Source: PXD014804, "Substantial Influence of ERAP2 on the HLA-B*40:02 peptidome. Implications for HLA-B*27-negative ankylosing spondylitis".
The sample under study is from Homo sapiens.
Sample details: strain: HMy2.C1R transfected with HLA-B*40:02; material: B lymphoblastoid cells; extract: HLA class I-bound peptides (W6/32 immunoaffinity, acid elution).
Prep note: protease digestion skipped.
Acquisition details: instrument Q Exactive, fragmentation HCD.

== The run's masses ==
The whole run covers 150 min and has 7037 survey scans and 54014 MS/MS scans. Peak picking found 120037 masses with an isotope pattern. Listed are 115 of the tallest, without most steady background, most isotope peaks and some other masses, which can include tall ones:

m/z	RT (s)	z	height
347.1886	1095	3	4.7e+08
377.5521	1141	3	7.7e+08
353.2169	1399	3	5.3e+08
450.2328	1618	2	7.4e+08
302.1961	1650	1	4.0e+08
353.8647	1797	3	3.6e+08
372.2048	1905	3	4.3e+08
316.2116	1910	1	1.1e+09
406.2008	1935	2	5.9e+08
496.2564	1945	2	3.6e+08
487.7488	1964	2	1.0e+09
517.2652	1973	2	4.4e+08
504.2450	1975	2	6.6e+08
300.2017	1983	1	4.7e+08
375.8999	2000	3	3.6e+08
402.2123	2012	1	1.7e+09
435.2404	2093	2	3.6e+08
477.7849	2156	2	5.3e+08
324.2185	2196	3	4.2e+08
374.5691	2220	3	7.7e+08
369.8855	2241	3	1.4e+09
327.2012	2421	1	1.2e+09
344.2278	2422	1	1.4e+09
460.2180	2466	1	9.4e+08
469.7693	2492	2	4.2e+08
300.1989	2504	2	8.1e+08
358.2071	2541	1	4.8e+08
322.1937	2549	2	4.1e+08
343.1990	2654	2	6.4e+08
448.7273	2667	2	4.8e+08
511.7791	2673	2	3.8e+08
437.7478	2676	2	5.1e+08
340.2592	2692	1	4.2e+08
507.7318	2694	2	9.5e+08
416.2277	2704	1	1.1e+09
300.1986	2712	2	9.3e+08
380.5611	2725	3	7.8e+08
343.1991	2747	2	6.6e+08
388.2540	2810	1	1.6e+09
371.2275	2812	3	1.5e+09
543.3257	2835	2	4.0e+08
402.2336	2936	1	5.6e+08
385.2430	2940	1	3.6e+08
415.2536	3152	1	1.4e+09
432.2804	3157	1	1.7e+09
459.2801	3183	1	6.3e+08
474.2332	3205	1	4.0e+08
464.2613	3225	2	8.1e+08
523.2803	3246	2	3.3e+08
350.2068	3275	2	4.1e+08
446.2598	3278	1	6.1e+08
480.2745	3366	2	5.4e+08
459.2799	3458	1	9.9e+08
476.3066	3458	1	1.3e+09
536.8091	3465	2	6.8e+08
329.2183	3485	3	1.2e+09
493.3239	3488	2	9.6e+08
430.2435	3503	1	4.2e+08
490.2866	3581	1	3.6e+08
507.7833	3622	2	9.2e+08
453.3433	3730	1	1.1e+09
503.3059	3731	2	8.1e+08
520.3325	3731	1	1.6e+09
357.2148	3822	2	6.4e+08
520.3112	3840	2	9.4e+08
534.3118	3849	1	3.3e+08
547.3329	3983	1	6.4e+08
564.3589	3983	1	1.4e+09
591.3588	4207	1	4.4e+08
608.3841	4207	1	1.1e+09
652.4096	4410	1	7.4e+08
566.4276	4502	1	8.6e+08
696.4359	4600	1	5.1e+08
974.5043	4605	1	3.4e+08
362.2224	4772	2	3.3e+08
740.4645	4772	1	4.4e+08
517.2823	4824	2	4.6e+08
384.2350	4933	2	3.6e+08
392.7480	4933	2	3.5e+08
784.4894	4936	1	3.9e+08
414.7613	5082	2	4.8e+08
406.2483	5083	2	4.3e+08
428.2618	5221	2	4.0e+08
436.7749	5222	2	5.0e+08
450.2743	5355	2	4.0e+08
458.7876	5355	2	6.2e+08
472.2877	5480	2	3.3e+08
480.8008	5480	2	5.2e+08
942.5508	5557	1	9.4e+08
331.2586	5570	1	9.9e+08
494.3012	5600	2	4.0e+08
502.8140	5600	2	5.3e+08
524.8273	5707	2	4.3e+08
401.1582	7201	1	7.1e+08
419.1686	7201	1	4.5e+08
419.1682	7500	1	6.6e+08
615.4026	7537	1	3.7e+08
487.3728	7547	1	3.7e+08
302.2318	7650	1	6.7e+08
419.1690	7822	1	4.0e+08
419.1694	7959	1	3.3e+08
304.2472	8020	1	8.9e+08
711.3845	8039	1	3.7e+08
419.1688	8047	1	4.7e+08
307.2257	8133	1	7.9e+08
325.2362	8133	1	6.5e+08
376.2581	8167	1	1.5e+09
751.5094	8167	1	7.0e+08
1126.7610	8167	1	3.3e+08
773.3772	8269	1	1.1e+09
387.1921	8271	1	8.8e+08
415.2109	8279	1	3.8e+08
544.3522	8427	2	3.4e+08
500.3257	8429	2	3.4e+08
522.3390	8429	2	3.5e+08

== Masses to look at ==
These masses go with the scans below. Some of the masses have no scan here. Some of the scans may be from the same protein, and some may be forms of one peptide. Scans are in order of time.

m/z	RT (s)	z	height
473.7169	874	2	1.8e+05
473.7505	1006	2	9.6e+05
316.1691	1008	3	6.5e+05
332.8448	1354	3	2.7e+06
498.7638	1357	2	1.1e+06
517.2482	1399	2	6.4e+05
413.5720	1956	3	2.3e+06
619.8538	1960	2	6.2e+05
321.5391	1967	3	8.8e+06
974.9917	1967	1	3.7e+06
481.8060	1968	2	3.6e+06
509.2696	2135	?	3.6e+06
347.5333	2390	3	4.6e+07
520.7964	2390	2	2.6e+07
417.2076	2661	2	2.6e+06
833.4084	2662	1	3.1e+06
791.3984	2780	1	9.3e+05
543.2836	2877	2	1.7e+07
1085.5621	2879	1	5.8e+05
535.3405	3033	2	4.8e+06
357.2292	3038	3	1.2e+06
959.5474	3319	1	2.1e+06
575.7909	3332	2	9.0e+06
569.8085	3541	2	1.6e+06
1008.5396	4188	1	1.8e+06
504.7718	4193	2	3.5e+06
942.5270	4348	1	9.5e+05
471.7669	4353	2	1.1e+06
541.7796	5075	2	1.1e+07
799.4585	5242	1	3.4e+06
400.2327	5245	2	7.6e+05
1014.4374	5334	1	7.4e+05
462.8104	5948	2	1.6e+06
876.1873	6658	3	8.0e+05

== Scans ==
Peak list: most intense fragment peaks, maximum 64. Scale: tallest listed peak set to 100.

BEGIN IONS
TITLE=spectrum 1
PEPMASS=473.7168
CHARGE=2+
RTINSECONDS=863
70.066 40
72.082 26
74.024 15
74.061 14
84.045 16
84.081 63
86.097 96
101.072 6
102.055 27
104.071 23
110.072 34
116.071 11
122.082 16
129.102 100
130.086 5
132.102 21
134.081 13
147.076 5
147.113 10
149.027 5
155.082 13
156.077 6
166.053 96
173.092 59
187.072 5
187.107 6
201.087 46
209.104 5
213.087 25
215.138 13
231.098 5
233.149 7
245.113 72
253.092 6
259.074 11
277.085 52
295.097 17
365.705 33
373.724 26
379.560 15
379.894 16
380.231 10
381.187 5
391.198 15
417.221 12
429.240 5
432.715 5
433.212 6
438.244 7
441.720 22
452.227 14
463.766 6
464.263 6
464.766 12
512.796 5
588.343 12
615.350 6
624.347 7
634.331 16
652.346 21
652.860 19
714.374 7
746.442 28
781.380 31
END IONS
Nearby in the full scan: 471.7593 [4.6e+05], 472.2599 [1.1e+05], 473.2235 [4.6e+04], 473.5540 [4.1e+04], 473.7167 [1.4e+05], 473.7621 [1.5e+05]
Assignments: Imm-E-H2O at 84.045, Imm-K-NH3 at 84.081, Imm-L/I at 86.097, Imm-E at 102.055, Imm-H at 110.072, y1 at 166.053, y2-CH4SO at 231.098, y2-H2O at 277.085, y2 at 295.097, b7++ at 391.198, precursor-CH4SO++ at 441.720, b4 at 452.227, a6 at 624.347, b6-H2O at 634.331, b6 at 652.346, b7 at 781.380
ID: KEGHSLEM(ox), 90%
From: LIM domain and actin-binding protein 1 (LIMA1, Q9UHB6)

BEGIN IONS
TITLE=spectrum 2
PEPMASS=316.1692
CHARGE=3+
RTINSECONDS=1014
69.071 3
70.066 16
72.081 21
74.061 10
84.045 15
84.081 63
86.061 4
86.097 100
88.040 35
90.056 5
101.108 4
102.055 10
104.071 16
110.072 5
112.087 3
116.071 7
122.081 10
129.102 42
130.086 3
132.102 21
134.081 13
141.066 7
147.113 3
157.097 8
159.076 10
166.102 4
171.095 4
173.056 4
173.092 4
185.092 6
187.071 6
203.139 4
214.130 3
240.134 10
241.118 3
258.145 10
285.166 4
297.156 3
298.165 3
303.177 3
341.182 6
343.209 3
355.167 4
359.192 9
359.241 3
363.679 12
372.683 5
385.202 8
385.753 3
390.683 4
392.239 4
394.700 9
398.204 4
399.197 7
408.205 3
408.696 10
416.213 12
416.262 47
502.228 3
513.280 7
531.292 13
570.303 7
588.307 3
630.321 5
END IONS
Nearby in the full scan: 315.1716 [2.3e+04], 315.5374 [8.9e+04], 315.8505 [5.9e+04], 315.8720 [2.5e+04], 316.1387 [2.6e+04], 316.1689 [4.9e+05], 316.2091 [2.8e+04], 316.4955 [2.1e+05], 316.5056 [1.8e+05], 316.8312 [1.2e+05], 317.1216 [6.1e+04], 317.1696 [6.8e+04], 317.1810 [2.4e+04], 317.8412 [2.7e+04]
Assignments: Imm-T at 74.061, Imm-E-H2O at 84.045, Imm-K-NH3 at 84.081, Imm-L/I at 86.097, Imm-D at 88.040, a1 at 101.108, Imm-E at 102.055, Imm-R-NH3 at 112.087, y1 at 132.102, TG-H2O internal at 141.066, TG internal at 159.076, b3-H2O++ at 171.095, GD internal at 173.056, y2 at 203.139, GR internal at 214.130, b2-H2O at 240.134, b2-NH3 at 241.118, b2 at 258.145, GRA internal at 285.166, b3-H2O at 341.182, b3 at 359.192, y3 at 359.241, b7-H2O++ at 363.679, b7++ at 372.683, b4-H2O at 398.204, b8-H2O++ at 399.197, b8++ at 408.205, b4 at 416.213, y4 at 416.262, y5-H2O at 513.280, y5 at 531.292, y6-H2O at 570.303, y6 at 588.307
ID: KETGDGRAL, 99%
From: Mediator of RNA polymerase II transcription subunit 14 (MED14, O60244)

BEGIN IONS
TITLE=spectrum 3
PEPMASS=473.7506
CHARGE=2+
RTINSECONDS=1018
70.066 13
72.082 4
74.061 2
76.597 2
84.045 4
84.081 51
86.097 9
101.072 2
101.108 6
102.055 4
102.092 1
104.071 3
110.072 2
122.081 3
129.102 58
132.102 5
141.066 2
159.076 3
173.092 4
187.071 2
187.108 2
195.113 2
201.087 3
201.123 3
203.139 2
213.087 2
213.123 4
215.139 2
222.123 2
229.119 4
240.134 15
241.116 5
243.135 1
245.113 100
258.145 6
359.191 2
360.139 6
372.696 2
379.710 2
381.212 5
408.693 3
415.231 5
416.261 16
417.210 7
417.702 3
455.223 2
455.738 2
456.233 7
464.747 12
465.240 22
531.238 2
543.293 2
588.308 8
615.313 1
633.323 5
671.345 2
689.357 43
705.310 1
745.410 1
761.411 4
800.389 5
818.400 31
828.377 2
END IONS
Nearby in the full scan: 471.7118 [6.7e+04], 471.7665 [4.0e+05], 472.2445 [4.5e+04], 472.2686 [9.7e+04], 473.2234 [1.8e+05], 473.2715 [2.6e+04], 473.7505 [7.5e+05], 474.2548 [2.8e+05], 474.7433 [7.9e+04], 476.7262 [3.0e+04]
Same neutral mass as scan 2, at another charge and at about the same time. Shared peaks include that scan's b2, b3, y1, y2, y4 and y6.
Assignments: Imm-T at 74.061, Imm-E-H2O at 84.045, Imm-K-NH3 at 84.081, Imm-L/I at 86.097, a1 at 101.108, Imm-E at 102.055, y1 at 132.102, y2 at 203.139, b2-H2O at 240.134, b2-NH3 at 241.116, b2 at 258.145, b3 at 359.191, y4 at 416.261, precursor-H2O++ at 464.747, precursor-NH3++ at 465.240, b5 at 531.238, y6 at 588.308, y7-H2O at 671.345, y7 at 689.357, y8-H2O at 800.389, y8 at 818.400
ID: KETGDGRAL, 99%
From: Mediator of RNA polymerase II transcription subunit 14 (MED14, O60244)

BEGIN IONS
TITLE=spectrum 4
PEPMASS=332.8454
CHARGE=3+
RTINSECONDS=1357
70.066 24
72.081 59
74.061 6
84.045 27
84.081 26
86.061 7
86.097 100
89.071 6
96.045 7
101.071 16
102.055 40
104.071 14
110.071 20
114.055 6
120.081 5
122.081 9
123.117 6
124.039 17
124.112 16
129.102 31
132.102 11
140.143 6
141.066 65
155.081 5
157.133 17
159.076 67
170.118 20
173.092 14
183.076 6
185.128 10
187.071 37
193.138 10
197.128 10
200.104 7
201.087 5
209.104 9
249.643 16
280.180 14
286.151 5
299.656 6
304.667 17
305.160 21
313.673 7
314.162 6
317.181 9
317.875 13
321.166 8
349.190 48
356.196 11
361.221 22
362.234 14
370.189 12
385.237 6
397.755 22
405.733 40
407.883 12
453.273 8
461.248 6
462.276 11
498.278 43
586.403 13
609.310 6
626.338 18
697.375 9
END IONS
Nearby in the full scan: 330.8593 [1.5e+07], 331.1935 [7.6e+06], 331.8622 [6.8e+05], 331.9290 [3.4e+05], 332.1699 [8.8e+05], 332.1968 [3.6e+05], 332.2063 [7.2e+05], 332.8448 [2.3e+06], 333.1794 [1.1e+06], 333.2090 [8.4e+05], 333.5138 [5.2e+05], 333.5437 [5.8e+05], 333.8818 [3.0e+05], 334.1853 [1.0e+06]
Assignments: Imm-V at 72.081, Imm-E-H2O at 84.045, Imm-L/I at 86.097, Imm-Q at 101.071, Imm-E at 102.055, Imm-H at 110.071, LA-CO internal at 157.133, a2 at 159.076, LA internal at 185.128, b2 at 187.071, AQ internal at 200.104, y4++ at 249.643, y5-H2O++ at 304.667, y5-NH3++ at 305.160, y5++ at 313.673, y6++ at 349.190, y3 at 361.221, y7++ at 405.733, y8-H2O++ at 461.248, y4 at 498.278, y5-NH3 at 609.310, y5 at 626.338, y6 at 697.375
ID: GELAQHSRV, 99%
From: Zinc finger protein 581 (ZNF581, Q9P0T4)

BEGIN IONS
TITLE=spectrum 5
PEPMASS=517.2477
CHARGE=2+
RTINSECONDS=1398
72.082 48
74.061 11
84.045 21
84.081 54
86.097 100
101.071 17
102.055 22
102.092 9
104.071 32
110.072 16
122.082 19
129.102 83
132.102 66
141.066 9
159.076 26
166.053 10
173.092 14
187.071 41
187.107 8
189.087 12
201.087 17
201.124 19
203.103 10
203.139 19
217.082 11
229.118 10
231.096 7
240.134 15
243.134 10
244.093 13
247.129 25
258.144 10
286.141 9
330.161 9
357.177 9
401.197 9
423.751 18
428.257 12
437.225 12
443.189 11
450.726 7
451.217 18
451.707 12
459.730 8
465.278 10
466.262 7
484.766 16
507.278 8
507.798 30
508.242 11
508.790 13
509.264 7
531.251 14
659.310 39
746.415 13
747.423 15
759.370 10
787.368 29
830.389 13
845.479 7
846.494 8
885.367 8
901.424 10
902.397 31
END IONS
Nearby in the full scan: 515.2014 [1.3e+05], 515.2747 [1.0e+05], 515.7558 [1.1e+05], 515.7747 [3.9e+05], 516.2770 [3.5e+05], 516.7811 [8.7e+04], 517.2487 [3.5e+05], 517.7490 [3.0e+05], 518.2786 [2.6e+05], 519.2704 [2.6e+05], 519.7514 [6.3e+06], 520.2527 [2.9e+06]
Assignments: Imm-T at 74.061, Imm-E-H2O at 84.045, Imm-L/I at 86.097, Imm-Q at 101.071, Imm-E at 102.055, y1 at 132.102, a2 at 159.076, b2 at 187.071, y2-H2O at 229.118, y2 at 247.129, b6++ at 330.161, y3-H2O at 357.177, b8-NH3++ at 443.189, b8++ at 451.707, precursor-H2O++ at 508.242, b5 at 531.251, b6 at 659.310, a7 at 759.370, b7 at 787.368, b8-NH3 at 885.367, b8 at 902.397
ID: GERSTQQDI, 98%
From: Kinesin-like protein KIF22 (KIF22, Q14807)

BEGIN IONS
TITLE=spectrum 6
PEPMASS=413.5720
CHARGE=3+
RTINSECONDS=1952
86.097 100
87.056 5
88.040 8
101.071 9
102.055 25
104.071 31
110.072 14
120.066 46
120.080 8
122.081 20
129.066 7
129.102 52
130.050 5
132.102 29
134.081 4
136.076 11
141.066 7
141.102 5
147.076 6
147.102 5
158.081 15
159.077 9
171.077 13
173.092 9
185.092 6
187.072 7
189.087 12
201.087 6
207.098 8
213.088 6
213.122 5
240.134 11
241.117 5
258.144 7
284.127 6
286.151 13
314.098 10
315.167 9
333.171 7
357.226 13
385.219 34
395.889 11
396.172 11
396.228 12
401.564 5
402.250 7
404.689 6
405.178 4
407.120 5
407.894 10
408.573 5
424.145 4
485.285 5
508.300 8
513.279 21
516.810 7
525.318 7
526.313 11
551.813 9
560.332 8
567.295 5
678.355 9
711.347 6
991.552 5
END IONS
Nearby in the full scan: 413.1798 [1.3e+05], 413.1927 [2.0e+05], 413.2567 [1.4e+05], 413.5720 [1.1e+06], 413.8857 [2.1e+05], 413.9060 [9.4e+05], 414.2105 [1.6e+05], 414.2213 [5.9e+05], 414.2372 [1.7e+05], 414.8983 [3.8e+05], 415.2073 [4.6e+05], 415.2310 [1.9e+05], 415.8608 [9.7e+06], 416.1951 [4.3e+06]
Assignments: Imm-L/I at 86.097, y1-H2O at 102.055, y1 at 120.066, Imm-Y at 136.076, y2-H2O at 189.087, y2 at 207.098, b2-H2O at 240.134, b2-NH3 at 241.117, b2 at 258.144, precursor-NH3+++ at 407.894, b8-NH3++ at 508.300, b8++ at 516.810, b9-NH3++ at 551.813, b9++ at 560.332, b5 at 678.355
ID: KEYKEKLLST, 90%
From: Centromere protein K (CENPK, Q9BS16)

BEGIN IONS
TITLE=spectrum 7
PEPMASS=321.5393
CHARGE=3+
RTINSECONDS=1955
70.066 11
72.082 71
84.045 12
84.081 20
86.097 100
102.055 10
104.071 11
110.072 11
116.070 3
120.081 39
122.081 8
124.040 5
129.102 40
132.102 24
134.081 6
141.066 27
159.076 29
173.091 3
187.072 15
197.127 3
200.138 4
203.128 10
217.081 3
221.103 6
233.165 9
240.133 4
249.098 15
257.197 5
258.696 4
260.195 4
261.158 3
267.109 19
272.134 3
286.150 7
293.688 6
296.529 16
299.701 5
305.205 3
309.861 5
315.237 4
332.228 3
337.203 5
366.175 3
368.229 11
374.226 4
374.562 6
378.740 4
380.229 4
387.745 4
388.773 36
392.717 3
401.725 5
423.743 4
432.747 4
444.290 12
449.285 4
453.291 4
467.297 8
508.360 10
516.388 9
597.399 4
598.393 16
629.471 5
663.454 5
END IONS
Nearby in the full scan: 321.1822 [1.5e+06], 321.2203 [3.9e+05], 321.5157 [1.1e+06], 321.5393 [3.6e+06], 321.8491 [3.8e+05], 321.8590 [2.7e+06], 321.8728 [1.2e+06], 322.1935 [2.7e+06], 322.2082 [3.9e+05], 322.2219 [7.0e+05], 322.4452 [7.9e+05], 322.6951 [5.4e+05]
Assignments: Imm-E-H2O at 84.045, Imm-K-NH3 at 84.081, Imm-L/I at 86.097, Imm-E at 102.055, Imm-F at 120.081, y1 at 132.102, a2 at 159.076, b2 at 187.072, y4++ at 258.696, y2 at 260.195, y5++ at 315.237, y6++ at 388.773, y7-H2O++ at 444.290, y7++ at 453.291, y4 at 516.388, y5 at 629.471
ID: GEFLKKKL, 99%
From: Kelch-like protein 11 (KLHL11, Q9NVR0)

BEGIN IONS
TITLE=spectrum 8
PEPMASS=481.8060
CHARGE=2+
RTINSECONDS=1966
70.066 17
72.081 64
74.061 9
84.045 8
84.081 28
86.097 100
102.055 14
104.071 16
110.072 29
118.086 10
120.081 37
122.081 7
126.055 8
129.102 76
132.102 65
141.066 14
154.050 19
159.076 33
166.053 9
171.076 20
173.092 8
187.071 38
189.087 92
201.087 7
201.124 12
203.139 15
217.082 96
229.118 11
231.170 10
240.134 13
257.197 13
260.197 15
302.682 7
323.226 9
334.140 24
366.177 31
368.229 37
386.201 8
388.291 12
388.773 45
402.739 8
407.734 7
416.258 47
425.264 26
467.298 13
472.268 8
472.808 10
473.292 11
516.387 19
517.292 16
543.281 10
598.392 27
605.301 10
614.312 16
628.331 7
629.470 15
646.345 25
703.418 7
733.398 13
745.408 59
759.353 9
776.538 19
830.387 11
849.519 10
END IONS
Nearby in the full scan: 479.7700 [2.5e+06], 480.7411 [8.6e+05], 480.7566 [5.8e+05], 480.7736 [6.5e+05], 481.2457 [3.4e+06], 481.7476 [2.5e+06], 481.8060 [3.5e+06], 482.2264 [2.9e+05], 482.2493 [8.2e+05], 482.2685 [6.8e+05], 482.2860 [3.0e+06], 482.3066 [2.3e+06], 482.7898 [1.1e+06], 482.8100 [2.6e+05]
The same neutral mass as scan 7, in a different charge state and at about the same time. Shared peaks include that scan's b2, y1, y2, y4, y5 and y6++.
Assignments: Imm-E-H2O at 84.045, Imm-K-NH3 at 84.081, Imm-L/I at 86.097, Imm-E at 102.055, Imm-F at 120.081, y1 at 132.102, a2 at 159.076, b2 at 187.071, y2 at 260.197, b3 at 334.140, y3 at 388.291, y6++ at 388.773, b7++ at 416.258, precursor-NH3++ at 473.292, y4 at 516.387, y5 at 629.470, b6 at 703.418, y6 at 776.538
ID: GEFLKKKL, 99%
From: Kelch-like protein 11 (KLHL11, Q9NVR0)
Likely co-fragmented peptide: VEHPAAKVL [z=2] - b2 at 229.118, y2 at 231.170, b3 at 366.177, y6 at 598.392, b6 at 605.301, b7 at 733.398

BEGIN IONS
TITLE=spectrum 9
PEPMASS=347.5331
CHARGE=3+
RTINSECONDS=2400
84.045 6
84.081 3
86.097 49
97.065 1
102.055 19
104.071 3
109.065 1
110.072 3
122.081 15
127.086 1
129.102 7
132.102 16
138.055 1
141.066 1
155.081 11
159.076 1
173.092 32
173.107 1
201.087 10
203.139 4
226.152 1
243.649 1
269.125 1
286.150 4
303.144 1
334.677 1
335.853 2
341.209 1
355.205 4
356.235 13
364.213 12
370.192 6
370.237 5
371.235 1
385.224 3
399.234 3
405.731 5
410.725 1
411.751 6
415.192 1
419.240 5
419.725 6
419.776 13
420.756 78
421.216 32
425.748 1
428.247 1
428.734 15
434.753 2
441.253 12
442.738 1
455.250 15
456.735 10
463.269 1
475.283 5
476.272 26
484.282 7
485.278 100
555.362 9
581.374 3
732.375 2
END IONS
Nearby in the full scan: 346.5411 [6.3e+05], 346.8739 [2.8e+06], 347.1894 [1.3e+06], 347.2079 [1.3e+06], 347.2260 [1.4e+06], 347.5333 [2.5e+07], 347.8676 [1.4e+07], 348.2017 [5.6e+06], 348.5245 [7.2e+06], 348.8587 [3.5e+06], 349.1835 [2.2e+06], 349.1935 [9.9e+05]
Assignments: Imm-E-H2O at 84.045, Imm-L/I at 86.097, Imm-E at 102.055, y1 at 132.102, a2 at 173.092, b2 at 201.087, y2 at 203.139, ER internal at 286.150, y6++ at 356.235, b6++ at 370.192, b7-H2O++ at 410.725, y7-H2O++ at 411.751, EER internal at 415.192, y7++ at 420.756, b8++ at 455.250, y8-H2O++ at 476.272, y8++ at 485.278, y5 at 555.362
ID: AEERPRVAL, 99%
From: Disco-interacting protein 2 homolog B (DIP2B, Q9P265)

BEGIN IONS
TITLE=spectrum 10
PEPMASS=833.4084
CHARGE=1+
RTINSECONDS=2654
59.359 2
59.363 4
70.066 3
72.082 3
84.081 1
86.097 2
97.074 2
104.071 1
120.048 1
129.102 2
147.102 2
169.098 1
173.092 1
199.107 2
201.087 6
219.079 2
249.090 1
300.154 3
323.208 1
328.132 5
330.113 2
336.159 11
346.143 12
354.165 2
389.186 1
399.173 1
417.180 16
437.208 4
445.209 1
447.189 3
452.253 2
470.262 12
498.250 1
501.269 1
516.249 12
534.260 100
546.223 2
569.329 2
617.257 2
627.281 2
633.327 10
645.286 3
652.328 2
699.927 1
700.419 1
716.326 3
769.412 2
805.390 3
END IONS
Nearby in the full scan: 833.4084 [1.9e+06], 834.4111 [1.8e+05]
Assignments: Imm-P at 70.066, Imm-V at 72.082, a2 at 173.092, PT internal at 199.107, b2 at 201.087, M(ox)A internal at 219.079, TM(ox) internal at 249.090, b3 at 300.154, PTM(ox)-H2O internal at 328.132, y3 at 336.159, PTM(ox) internal at 346.143, PTM(ox)A internal at 417.180, y4 at 437.208, VPTM(ox) internal at 445.209, a5 at 470.262, b5 at 498.250, y5-H2O at 516.249, y5 at 534.260, y6-CH4SO at 569.329, b6-H2O at 627.281, y6 at 633.327, b6 at 645.286, b7-CH4SO at 652.328, b7 at 716.326, precursor-CH4SO at 769.412
ID: AEVPTM(ox)AV, 99%
From: DNA-directed RNA polymerases I and III subunit RPAC1 (POLR1C, O15160)

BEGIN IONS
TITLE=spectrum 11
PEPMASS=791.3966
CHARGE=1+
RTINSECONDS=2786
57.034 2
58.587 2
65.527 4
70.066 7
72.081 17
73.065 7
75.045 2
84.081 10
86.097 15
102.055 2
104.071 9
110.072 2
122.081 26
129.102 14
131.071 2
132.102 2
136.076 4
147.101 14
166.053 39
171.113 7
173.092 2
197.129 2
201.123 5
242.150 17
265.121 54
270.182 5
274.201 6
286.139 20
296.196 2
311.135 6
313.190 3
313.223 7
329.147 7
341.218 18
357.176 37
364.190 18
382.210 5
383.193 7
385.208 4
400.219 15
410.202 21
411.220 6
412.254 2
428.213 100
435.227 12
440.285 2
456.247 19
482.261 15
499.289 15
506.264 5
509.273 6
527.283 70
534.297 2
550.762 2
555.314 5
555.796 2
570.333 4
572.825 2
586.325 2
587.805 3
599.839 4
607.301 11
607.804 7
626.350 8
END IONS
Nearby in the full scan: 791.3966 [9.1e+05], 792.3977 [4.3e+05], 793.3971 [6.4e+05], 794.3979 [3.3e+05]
Assignments: Imm-V at 72.081, y1-CH4SO at 102.055, y1 at 166.053, VA internal at 171.113, y2-CH4SO at 201.123, VAA internal at 242.150, y2 at 265.121, AVV internal at 270.182, b3 at 286.139, VAAV internal at 341.218, b4 at 357.176, y3 at 364.190, a5 at 400.219, b5-H2O at 410.202, b5 at 428.213, y4 at 435.227, a6 at 499.289, y5 at 506.264, b6-H2O at 509.273, b6 at 527.283, b7 at 626.350
ID: ADVAAVVM(ox), 99%
From: Protein pelota homolog (PELO, Q9BRX2)

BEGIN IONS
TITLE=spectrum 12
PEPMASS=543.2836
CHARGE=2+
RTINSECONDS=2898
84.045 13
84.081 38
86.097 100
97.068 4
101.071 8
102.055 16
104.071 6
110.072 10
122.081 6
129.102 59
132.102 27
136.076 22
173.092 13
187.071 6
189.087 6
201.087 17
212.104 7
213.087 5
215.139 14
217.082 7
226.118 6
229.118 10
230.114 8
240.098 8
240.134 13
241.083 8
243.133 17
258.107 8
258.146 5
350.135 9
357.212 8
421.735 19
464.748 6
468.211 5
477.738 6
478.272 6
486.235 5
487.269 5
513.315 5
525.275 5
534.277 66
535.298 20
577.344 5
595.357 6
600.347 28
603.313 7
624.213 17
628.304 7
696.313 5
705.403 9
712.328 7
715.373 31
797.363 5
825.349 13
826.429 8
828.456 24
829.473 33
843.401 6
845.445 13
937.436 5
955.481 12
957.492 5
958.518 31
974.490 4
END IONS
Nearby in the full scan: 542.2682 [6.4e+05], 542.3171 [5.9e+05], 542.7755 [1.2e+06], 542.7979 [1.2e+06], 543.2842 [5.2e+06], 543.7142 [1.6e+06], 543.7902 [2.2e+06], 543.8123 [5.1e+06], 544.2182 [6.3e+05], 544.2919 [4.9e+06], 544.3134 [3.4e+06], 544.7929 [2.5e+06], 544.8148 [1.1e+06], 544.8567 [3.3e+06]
Assignments: Imm-E-H2O at 84.045, Imm-L/I at 86.097, a1 at 101.071, Imm-E at 102.055, y1 at 132.102, PQ internal at 226.118, LD internal at 229.118, a2 at 230.114, b2-H2O at 240.098, b2-NH3 at 241.083, y2-NH3 at 243.133, b2 at 258.107, y3 at 357.212, b4-H2O at 468.211, b8++ at 477.738, y4 at 513.315, precursor-H2O++ at 534.277, y5 at 600.347, b6-NH3 at 712.328, y6 at 715.373, y7 at 828.456, b8-NH3 at 937.436, y8 at 957.492
ID: QELDSRPQL, 99%
From: Isochorismatase domain-containing protein 2 (ISOC2, Q96AB3)

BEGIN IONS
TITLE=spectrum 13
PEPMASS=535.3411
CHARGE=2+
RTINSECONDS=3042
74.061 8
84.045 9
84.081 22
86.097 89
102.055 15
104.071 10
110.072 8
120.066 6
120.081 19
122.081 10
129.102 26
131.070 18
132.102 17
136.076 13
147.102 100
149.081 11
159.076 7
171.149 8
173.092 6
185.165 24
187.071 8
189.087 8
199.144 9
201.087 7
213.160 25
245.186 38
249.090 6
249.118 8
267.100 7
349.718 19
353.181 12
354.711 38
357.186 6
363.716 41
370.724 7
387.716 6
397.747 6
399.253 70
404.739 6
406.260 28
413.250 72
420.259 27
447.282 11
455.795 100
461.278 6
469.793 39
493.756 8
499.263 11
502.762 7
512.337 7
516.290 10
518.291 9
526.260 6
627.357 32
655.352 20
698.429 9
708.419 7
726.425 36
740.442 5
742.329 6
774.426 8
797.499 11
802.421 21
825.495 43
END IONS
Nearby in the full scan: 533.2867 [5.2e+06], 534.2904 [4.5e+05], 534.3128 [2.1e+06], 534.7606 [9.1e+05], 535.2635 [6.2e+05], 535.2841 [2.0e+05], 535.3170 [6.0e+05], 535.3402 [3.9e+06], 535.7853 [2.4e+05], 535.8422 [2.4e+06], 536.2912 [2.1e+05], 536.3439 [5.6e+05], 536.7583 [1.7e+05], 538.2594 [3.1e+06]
Assignments: Imm-E-H2O at 84.045, Imm-K-NH3 at 84.081, Imm-L/I at 86.097, Imm-E at 102.055, y1 at 132.102, y2 at 245.186, b6-H2O++ at 354.711, b6++ at 363.716, b7-NH3++ at 404.739, b7++ at 413.250, b8-NH3++ at 461.278, b8++ at 469.793, b4 at 499.263, b5 at 627.357, a6 at 698.429, b6-H2O at 708.419, b6 at 726.425, a7 at 797.499, b7 at 825.495
ID: REVNKVVIL, 95%
From: E3 ubiquitin-protein ligase TRIM56 (TRIM56, Q9BRZ2)

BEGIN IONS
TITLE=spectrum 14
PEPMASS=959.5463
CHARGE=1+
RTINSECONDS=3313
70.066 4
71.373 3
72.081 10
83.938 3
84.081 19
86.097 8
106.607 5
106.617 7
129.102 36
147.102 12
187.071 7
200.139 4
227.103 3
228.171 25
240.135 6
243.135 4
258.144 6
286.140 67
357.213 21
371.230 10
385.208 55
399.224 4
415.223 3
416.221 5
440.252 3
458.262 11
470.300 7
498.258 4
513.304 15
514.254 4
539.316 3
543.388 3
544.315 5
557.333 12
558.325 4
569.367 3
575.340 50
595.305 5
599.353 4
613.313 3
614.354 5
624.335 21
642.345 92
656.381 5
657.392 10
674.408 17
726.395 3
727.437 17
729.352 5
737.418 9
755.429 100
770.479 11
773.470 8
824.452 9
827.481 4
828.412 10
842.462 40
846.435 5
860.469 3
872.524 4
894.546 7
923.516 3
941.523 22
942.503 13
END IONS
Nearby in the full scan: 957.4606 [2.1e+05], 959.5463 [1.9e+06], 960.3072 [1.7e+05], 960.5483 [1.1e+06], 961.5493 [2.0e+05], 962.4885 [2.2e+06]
Assignments: Imm-V at 72.081, Imm-K-NH3 at 84.081, Imm-L/I at 86.097, b2 at 187.071, VK internal at 228.171, EL internal at 243.135, a3 at 258.144, b3 at 286.140, a4 at 357.213, KEL internal at 371.230, b4 at 385.208, KELS internal at 458.262, VKEL internal at 470.300, b5 at 513.304, y5-H2O at 557.333, y5 at 575.340, a6 at 614.354, b6-H2O at 624.335, b6 at 642.345, y6 at 674.408, a7 at 727.437, b7-H2O at 737.418, b7 at 755.429, y7 at 773.470, b8-H2O at 824.452, b8 at 842.462, precursor-H2O at 941.523
ID: GEVVKELSV, 90%
From: LIM domain and actin-binding protein 1 (LIMA1, Q9UHB6)

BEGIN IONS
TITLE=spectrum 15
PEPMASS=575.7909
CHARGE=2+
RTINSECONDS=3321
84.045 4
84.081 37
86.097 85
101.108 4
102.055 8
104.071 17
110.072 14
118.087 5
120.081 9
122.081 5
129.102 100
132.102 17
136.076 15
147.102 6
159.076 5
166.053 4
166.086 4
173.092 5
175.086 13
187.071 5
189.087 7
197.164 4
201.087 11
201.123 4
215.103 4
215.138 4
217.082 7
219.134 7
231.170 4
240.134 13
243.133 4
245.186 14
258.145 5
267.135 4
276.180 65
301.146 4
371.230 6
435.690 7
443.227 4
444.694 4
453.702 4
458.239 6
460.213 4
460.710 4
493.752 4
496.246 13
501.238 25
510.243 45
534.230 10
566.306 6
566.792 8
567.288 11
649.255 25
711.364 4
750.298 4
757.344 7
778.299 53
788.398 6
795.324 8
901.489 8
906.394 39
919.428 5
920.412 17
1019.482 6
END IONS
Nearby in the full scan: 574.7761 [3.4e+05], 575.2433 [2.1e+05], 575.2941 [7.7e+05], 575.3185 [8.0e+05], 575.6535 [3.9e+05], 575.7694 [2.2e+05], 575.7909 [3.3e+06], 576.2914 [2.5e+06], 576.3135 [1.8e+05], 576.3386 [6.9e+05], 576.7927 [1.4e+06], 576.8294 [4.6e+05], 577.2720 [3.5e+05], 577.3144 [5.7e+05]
Assignments: Imm-E-H2O at 84.045, Imm-K-NH3 at 84.081, Imm-L/I at 86.097, Imm-K at 101.108, Imm-E at 102.055, Imm-F at 120.081, y1 at 132.102, EK-H2O internal at 240.134, y2 at 245.186, EK internal at 258.145, EKI internal at 371.230, b7-H2O++ at 444.694, b7++ at 453.702, b8-H2O++ at 501.238, b8++ at 510.243, b4 at 534.230, b5 at 649.255, b6 at 778.299, b7 at 906.394, b8 at 1019.482
ID: RDFDDEKIL, 99%
From: BUB3-interacting and GLEBS motif-containing protein ZNF207 (ZNF207, O43670)

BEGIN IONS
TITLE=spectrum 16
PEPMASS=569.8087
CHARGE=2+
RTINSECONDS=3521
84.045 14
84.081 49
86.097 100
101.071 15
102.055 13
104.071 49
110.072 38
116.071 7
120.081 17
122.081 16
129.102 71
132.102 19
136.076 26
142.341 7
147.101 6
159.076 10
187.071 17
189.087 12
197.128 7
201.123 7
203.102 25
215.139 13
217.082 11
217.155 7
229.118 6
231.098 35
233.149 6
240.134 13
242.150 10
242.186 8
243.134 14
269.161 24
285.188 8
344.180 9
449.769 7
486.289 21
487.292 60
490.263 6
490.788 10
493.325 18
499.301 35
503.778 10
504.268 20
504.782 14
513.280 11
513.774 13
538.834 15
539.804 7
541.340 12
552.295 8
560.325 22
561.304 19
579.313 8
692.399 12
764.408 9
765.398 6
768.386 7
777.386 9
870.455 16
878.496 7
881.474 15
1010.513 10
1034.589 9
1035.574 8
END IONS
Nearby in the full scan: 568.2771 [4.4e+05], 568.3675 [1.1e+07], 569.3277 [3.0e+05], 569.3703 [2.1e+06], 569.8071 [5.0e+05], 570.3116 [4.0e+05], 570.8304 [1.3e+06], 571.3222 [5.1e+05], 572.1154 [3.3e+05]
Assignments: Imm-E-H2O at 84.045, Imm-K-NH3 at 84.081, Imm-L/I at 86.097, Imm-Q at 101.071, Imm-E at 102.055, Imm-H at 110.072, y1 at 132.102, b2-H2O at 240.134, y2 at 269.161, y6 at 768.386, b7 at 870.455, y7 at 881.474, y8 at 1010.513
ID: KEIEQELHL, 99%
From: Coiled-coil domain-containing protein 136 (CCDC136, Q96JN2)

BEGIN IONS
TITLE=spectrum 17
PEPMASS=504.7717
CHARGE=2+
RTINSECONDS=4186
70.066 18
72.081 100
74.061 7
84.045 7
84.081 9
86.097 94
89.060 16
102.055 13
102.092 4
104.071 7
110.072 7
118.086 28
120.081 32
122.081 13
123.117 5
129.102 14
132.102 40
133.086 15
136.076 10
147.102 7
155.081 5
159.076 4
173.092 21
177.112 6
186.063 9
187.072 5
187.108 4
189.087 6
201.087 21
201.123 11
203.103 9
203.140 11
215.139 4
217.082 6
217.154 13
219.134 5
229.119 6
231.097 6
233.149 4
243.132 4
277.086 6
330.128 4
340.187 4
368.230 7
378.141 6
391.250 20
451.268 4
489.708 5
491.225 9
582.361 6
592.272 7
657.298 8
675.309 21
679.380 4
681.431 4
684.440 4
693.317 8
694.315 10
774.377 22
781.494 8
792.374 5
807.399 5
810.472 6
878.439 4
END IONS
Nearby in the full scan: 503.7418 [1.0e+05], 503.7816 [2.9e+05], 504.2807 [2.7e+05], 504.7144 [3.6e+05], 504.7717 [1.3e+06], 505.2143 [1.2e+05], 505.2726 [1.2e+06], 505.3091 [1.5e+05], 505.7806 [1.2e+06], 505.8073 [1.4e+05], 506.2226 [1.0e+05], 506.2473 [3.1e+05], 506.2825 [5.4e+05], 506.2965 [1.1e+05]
Assignments: Imm-V at 72.081, Imm-T at 74.061, a1 at 84.045, Imm-L/I at 86.097, Imm-E at 102.055, Imm-H at 110.072, y1 at 118.086, TV internal at 201.123, TT internal at 203.103, IT internal at 215.139, y2 at 217.154, b3 at 378.141, b4 at 491.225, b5 at 592.272, b6-H2O at 675.309, b6 at 693.317, b7-H2O at 774.377
ID: (pyro)-QEHITTVVV, 99%
From: AP-4 complex subunit beta-1 (AP4B1, Q9Y6B7)

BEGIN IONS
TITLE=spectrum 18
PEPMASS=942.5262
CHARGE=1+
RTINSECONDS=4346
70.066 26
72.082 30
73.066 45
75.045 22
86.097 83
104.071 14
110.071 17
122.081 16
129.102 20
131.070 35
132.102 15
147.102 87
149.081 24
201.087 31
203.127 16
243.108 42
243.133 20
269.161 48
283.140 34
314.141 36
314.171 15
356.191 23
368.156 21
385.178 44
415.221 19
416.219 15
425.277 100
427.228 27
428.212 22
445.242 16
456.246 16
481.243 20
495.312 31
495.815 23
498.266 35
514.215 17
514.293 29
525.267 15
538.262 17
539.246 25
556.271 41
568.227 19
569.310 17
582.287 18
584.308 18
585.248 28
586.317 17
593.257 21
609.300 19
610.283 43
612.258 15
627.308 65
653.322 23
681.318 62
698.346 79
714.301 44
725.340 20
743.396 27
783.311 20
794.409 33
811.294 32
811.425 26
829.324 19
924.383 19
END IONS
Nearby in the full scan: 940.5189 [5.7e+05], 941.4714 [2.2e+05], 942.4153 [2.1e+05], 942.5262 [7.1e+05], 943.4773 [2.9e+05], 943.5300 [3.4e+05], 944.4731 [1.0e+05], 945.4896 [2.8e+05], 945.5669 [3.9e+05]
Assignments: Imm-L/I at 86.097, y1 at 132.102, b2 at 201.087, b3 at 314.171, INQ internal at 356.191, INQA internal at 427.228, b4 at 428.212, b5-H2O at 538.262, b5-NH3 at 539.246, b5 at 556.271, b6-H2O at 609.300, b6-NH3 at 610.283, b6 at 627.308, b7-NH3 at 681.318, b7 at 698.346, b8-NH3 at 794.409, b8 at 811.425
ID: AEINQAALL, 99%
From: Short transient receptor potential channel 4-associated protein (TRPC4AP, Q8TEL6)

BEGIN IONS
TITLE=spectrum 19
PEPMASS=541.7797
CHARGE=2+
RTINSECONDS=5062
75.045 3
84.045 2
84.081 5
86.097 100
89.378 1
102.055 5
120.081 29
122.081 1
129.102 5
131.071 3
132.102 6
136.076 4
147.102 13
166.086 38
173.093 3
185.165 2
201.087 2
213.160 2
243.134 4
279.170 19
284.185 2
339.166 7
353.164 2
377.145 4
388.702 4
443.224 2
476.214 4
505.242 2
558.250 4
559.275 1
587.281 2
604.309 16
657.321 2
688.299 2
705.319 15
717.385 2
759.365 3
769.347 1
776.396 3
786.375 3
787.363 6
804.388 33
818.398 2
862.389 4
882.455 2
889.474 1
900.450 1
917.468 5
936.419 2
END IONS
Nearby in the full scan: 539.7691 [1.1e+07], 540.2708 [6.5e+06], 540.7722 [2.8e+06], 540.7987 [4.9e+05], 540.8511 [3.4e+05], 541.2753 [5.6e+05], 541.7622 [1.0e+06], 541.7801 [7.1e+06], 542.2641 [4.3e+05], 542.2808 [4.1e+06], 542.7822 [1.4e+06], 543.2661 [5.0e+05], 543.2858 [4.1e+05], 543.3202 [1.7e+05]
Assignments: Imm-E-H2O at 84.045, Imm-K-NH3 at 84.081, Imm-L/I at 86.097, Imm-E at 102.055, Imm-F at 120.081, y1 at 166.086, a2 at 173.093, VI-CO internal at 185.165, b2 at 201.087, VI internal at 213.160, y2 at 279.170, b6++ at 353.164, NDF internal at 377.145, b4 at 443.224, NDFV internal at 476.214, KNDF internal at 505.242, b5 at 558.250, b6-NH3 at 688.299, b6 at 705.319, a7 at 776.396, b7-H2O at 786.375, b7-NH3 at 787.363, b7 at 804.388, a8 at 889.474, b8-NH3 at 900.450, b8 at 917.468
ID: AEKNDFVIF, 99%
From: Short transient receptor potential channel 4-associated protein (TRPC4AP, Q8TEL6)

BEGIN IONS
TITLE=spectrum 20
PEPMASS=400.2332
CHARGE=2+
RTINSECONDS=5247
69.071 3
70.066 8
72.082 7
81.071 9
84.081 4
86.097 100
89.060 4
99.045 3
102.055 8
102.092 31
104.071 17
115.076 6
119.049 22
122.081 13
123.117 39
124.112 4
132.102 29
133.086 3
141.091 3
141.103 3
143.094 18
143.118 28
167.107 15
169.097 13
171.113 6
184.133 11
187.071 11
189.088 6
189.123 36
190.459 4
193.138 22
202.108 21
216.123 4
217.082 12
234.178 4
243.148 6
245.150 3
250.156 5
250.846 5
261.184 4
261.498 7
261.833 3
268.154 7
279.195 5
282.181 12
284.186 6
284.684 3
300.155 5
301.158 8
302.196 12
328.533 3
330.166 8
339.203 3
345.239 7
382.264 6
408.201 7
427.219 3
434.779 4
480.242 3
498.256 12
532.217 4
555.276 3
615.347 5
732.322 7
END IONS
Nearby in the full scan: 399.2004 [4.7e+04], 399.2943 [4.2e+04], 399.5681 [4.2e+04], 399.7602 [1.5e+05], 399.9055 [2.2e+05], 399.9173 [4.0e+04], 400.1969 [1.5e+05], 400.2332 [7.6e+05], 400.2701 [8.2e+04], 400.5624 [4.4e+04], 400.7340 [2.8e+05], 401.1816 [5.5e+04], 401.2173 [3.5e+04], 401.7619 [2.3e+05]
Assignments: Imm-P at 70.066, Imm-L/I at 86.097, Imm-E at 102.055, y1 at 132.102, y2-H2O at 171.113, a2 at 189.088, y2 at 189.123, b2 at 217.082, LPA internal at 282.181, b3 at 330.166, PALG internal at 339.203, b4 at 427.219, b5-H2O at 480.242, b5 at 498.256
ID: SELPALGI, 98%
From: Ribosomal biogenesis protein LAS1L (LAS1L, Q9Y4W2)

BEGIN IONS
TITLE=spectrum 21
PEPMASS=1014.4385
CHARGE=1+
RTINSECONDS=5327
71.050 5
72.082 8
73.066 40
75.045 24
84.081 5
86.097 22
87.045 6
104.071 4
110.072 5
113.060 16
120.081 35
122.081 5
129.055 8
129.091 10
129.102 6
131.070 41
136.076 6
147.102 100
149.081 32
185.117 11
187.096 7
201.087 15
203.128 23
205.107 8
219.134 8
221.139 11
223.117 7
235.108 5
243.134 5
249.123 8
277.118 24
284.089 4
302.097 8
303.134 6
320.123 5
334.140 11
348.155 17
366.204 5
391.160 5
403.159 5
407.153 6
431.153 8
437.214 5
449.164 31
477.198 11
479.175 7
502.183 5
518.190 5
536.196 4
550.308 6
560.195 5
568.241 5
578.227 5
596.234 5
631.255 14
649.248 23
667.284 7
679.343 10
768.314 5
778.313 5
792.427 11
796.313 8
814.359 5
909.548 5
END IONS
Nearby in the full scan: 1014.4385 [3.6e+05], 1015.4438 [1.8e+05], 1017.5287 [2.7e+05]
Assignments: Imm-L/I at 86.097, Imm-F at 120.081, b2 at 201.087, y2 at 219.134, EGD-H2O internal at 284.089, EGD internal at 302.097, GDF internal at 320.123, FEG internal at 334.140, b3 at 348.155, y3 at 366.204, GDFS internal at 407.153, FEGD internal at 449.164, b4 at 477.198, b6 at 649.248, y6 at 667.284, a7 at 768.314, b7-H2O at 778.313, b7 at 796.313, y7 at 814.359
ID: AEFEGDFSL, 99%
From: DNA polymerase zeta catalytic subunit (REV3L, O60673)

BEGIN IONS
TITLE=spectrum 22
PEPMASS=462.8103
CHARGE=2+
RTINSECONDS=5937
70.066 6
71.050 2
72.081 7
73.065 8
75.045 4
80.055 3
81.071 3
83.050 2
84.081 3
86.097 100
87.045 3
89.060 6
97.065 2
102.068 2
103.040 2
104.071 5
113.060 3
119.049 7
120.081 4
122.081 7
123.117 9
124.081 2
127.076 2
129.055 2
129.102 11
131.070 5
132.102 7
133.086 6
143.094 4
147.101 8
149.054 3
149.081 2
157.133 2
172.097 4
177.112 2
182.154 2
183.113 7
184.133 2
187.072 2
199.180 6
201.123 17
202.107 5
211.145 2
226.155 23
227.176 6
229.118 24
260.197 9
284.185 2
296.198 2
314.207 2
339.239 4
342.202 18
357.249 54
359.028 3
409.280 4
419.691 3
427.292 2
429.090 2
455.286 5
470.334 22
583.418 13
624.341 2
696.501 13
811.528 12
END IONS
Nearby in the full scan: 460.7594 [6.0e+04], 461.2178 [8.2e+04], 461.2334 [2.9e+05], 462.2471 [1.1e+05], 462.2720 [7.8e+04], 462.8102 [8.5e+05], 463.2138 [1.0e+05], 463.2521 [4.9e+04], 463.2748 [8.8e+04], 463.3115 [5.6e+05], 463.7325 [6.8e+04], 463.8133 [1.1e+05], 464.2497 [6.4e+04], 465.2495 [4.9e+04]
Assignments: Imm-P at 70.066, Imm-K-NH3 at 84.081, Imm-L/I at 86.097, y1 at 132.102, LL-CO internal at 199.180, a2 at 201.123, LP internal at 211.145, PK internal at 226.155, LL internal at 227.176, b2 at 229.118, y2 at 260.197, a3 at 314.207, y3-H2O at 339.239, b3 at 342.202, y3 at 357.249, a4 at 427.292, b4 at 455.286, y4 at 470.334, y5 at 583.418, y6 at 696.501, y7 at 811.528
ID: LDLLLPKL, 99%
From: Adenylosuccinate lyase (ADSL, P30566)

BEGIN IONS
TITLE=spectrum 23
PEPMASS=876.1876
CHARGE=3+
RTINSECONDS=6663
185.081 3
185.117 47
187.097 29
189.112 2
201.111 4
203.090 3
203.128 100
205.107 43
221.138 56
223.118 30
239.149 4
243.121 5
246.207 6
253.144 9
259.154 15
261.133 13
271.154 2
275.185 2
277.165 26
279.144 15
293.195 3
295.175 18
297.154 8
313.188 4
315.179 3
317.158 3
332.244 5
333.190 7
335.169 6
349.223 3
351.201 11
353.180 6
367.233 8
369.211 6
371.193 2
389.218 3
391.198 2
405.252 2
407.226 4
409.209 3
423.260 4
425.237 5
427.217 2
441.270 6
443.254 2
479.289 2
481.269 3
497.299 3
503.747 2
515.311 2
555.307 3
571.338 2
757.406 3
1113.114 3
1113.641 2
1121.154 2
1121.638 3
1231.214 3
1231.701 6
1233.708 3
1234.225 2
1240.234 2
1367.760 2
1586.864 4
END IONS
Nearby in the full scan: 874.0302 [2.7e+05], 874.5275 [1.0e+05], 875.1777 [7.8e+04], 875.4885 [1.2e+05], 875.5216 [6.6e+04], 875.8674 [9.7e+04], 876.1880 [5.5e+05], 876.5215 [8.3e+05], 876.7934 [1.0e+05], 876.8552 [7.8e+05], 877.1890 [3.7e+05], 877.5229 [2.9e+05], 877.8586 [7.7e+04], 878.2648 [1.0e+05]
Assignments: no assignments
ID: no confident match

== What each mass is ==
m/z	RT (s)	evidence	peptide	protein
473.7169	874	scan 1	KEGHSLEM(ox)	LIMA1
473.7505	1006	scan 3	KETGDGRAL	MED14
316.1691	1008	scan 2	KETGDGRAL	MED14
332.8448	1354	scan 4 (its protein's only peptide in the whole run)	GELAQHSRV	ZNF581 (rests on one peptide)
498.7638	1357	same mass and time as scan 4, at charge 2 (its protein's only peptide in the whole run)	GELAQHSRV	ZNF581 (rests on one peptide)
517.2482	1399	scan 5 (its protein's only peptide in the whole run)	GERSTQQDI	KIF22 (rests on one peptide)
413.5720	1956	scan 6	KEYKEKLLST	CENPK
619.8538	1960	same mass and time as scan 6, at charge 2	KEYKEKLLST	CENPK
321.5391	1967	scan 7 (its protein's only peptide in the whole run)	GEFLKKKL	KLHL11 (rests on one peptide)
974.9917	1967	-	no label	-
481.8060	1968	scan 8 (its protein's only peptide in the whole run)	GEFLKKKL	KLHL11 (rests on one peptide)
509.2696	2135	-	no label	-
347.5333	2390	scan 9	AEERPRVAL	DIP2B
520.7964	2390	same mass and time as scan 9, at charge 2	AEERPRVAL	DIP2B
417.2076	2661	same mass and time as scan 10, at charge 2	AEVPTM(ox)AV	POLR1C
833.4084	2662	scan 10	AEVPTM(ox)AV	POLR1C
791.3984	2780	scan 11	ADVAAVVM(ox)	PELO
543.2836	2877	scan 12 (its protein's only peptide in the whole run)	QELDSRPQL	ISOC2 (rests on one peptide)
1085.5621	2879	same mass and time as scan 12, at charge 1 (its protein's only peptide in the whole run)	QELDSRPQL	ISOC2 (rests on one peptide)
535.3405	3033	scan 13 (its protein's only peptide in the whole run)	REVNKVVIL	TRIM56 (rests on one peptide)
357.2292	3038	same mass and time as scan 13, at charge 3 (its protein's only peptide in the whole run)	REVNKVVIL	TRIM56 (rests on one peptide)
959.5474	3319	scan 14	GEVVKELSV	LIMA1
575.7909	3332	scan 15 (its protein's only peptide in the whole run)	RDFDDEKIL	ZNF207 (rests on one peptide)
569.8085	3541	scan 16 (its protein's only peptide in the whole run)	KEIEQELHL	CCDC136 (rests on one peptide)
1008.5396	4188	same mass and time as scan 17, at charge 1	(pyro)-QEHITTVVV	AP4B1
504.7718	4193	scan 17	(pyro)-QEHITTVVV	AP4B1
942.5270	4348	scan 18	AEINQAALL	TRPC4AP
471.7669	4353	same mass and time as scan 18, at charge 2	AEINQAALL	TRPC4AP
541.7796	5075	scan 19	AEKNDFVIF	TRPC4AP
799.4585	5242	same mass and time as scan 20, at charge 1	SELPALGI	LAS1L
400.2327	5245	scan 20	SELPALGI	LAS1L
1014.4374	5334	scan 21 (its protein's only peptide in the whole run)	AEFEGDFSL	REV3L (rests on one peptide)
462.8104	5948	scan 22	LDLLLPKL	ADSL
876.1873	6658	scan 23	no label	-

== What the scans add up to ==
- Scans 1 and 14: 2 peptides of LIM domain and actin-binding protein 1 (LIMA1, Q9UHB6). These scans cover residues 667-674 and 734-742 of its 759 residues.
- Scans 18 and 19: 2 peptides of Short transient receptor potential channel 4-associated protein (TRPC4AP, Q8TEL6). These scans cover residues 185-193 and 284-292 of its 797 residues.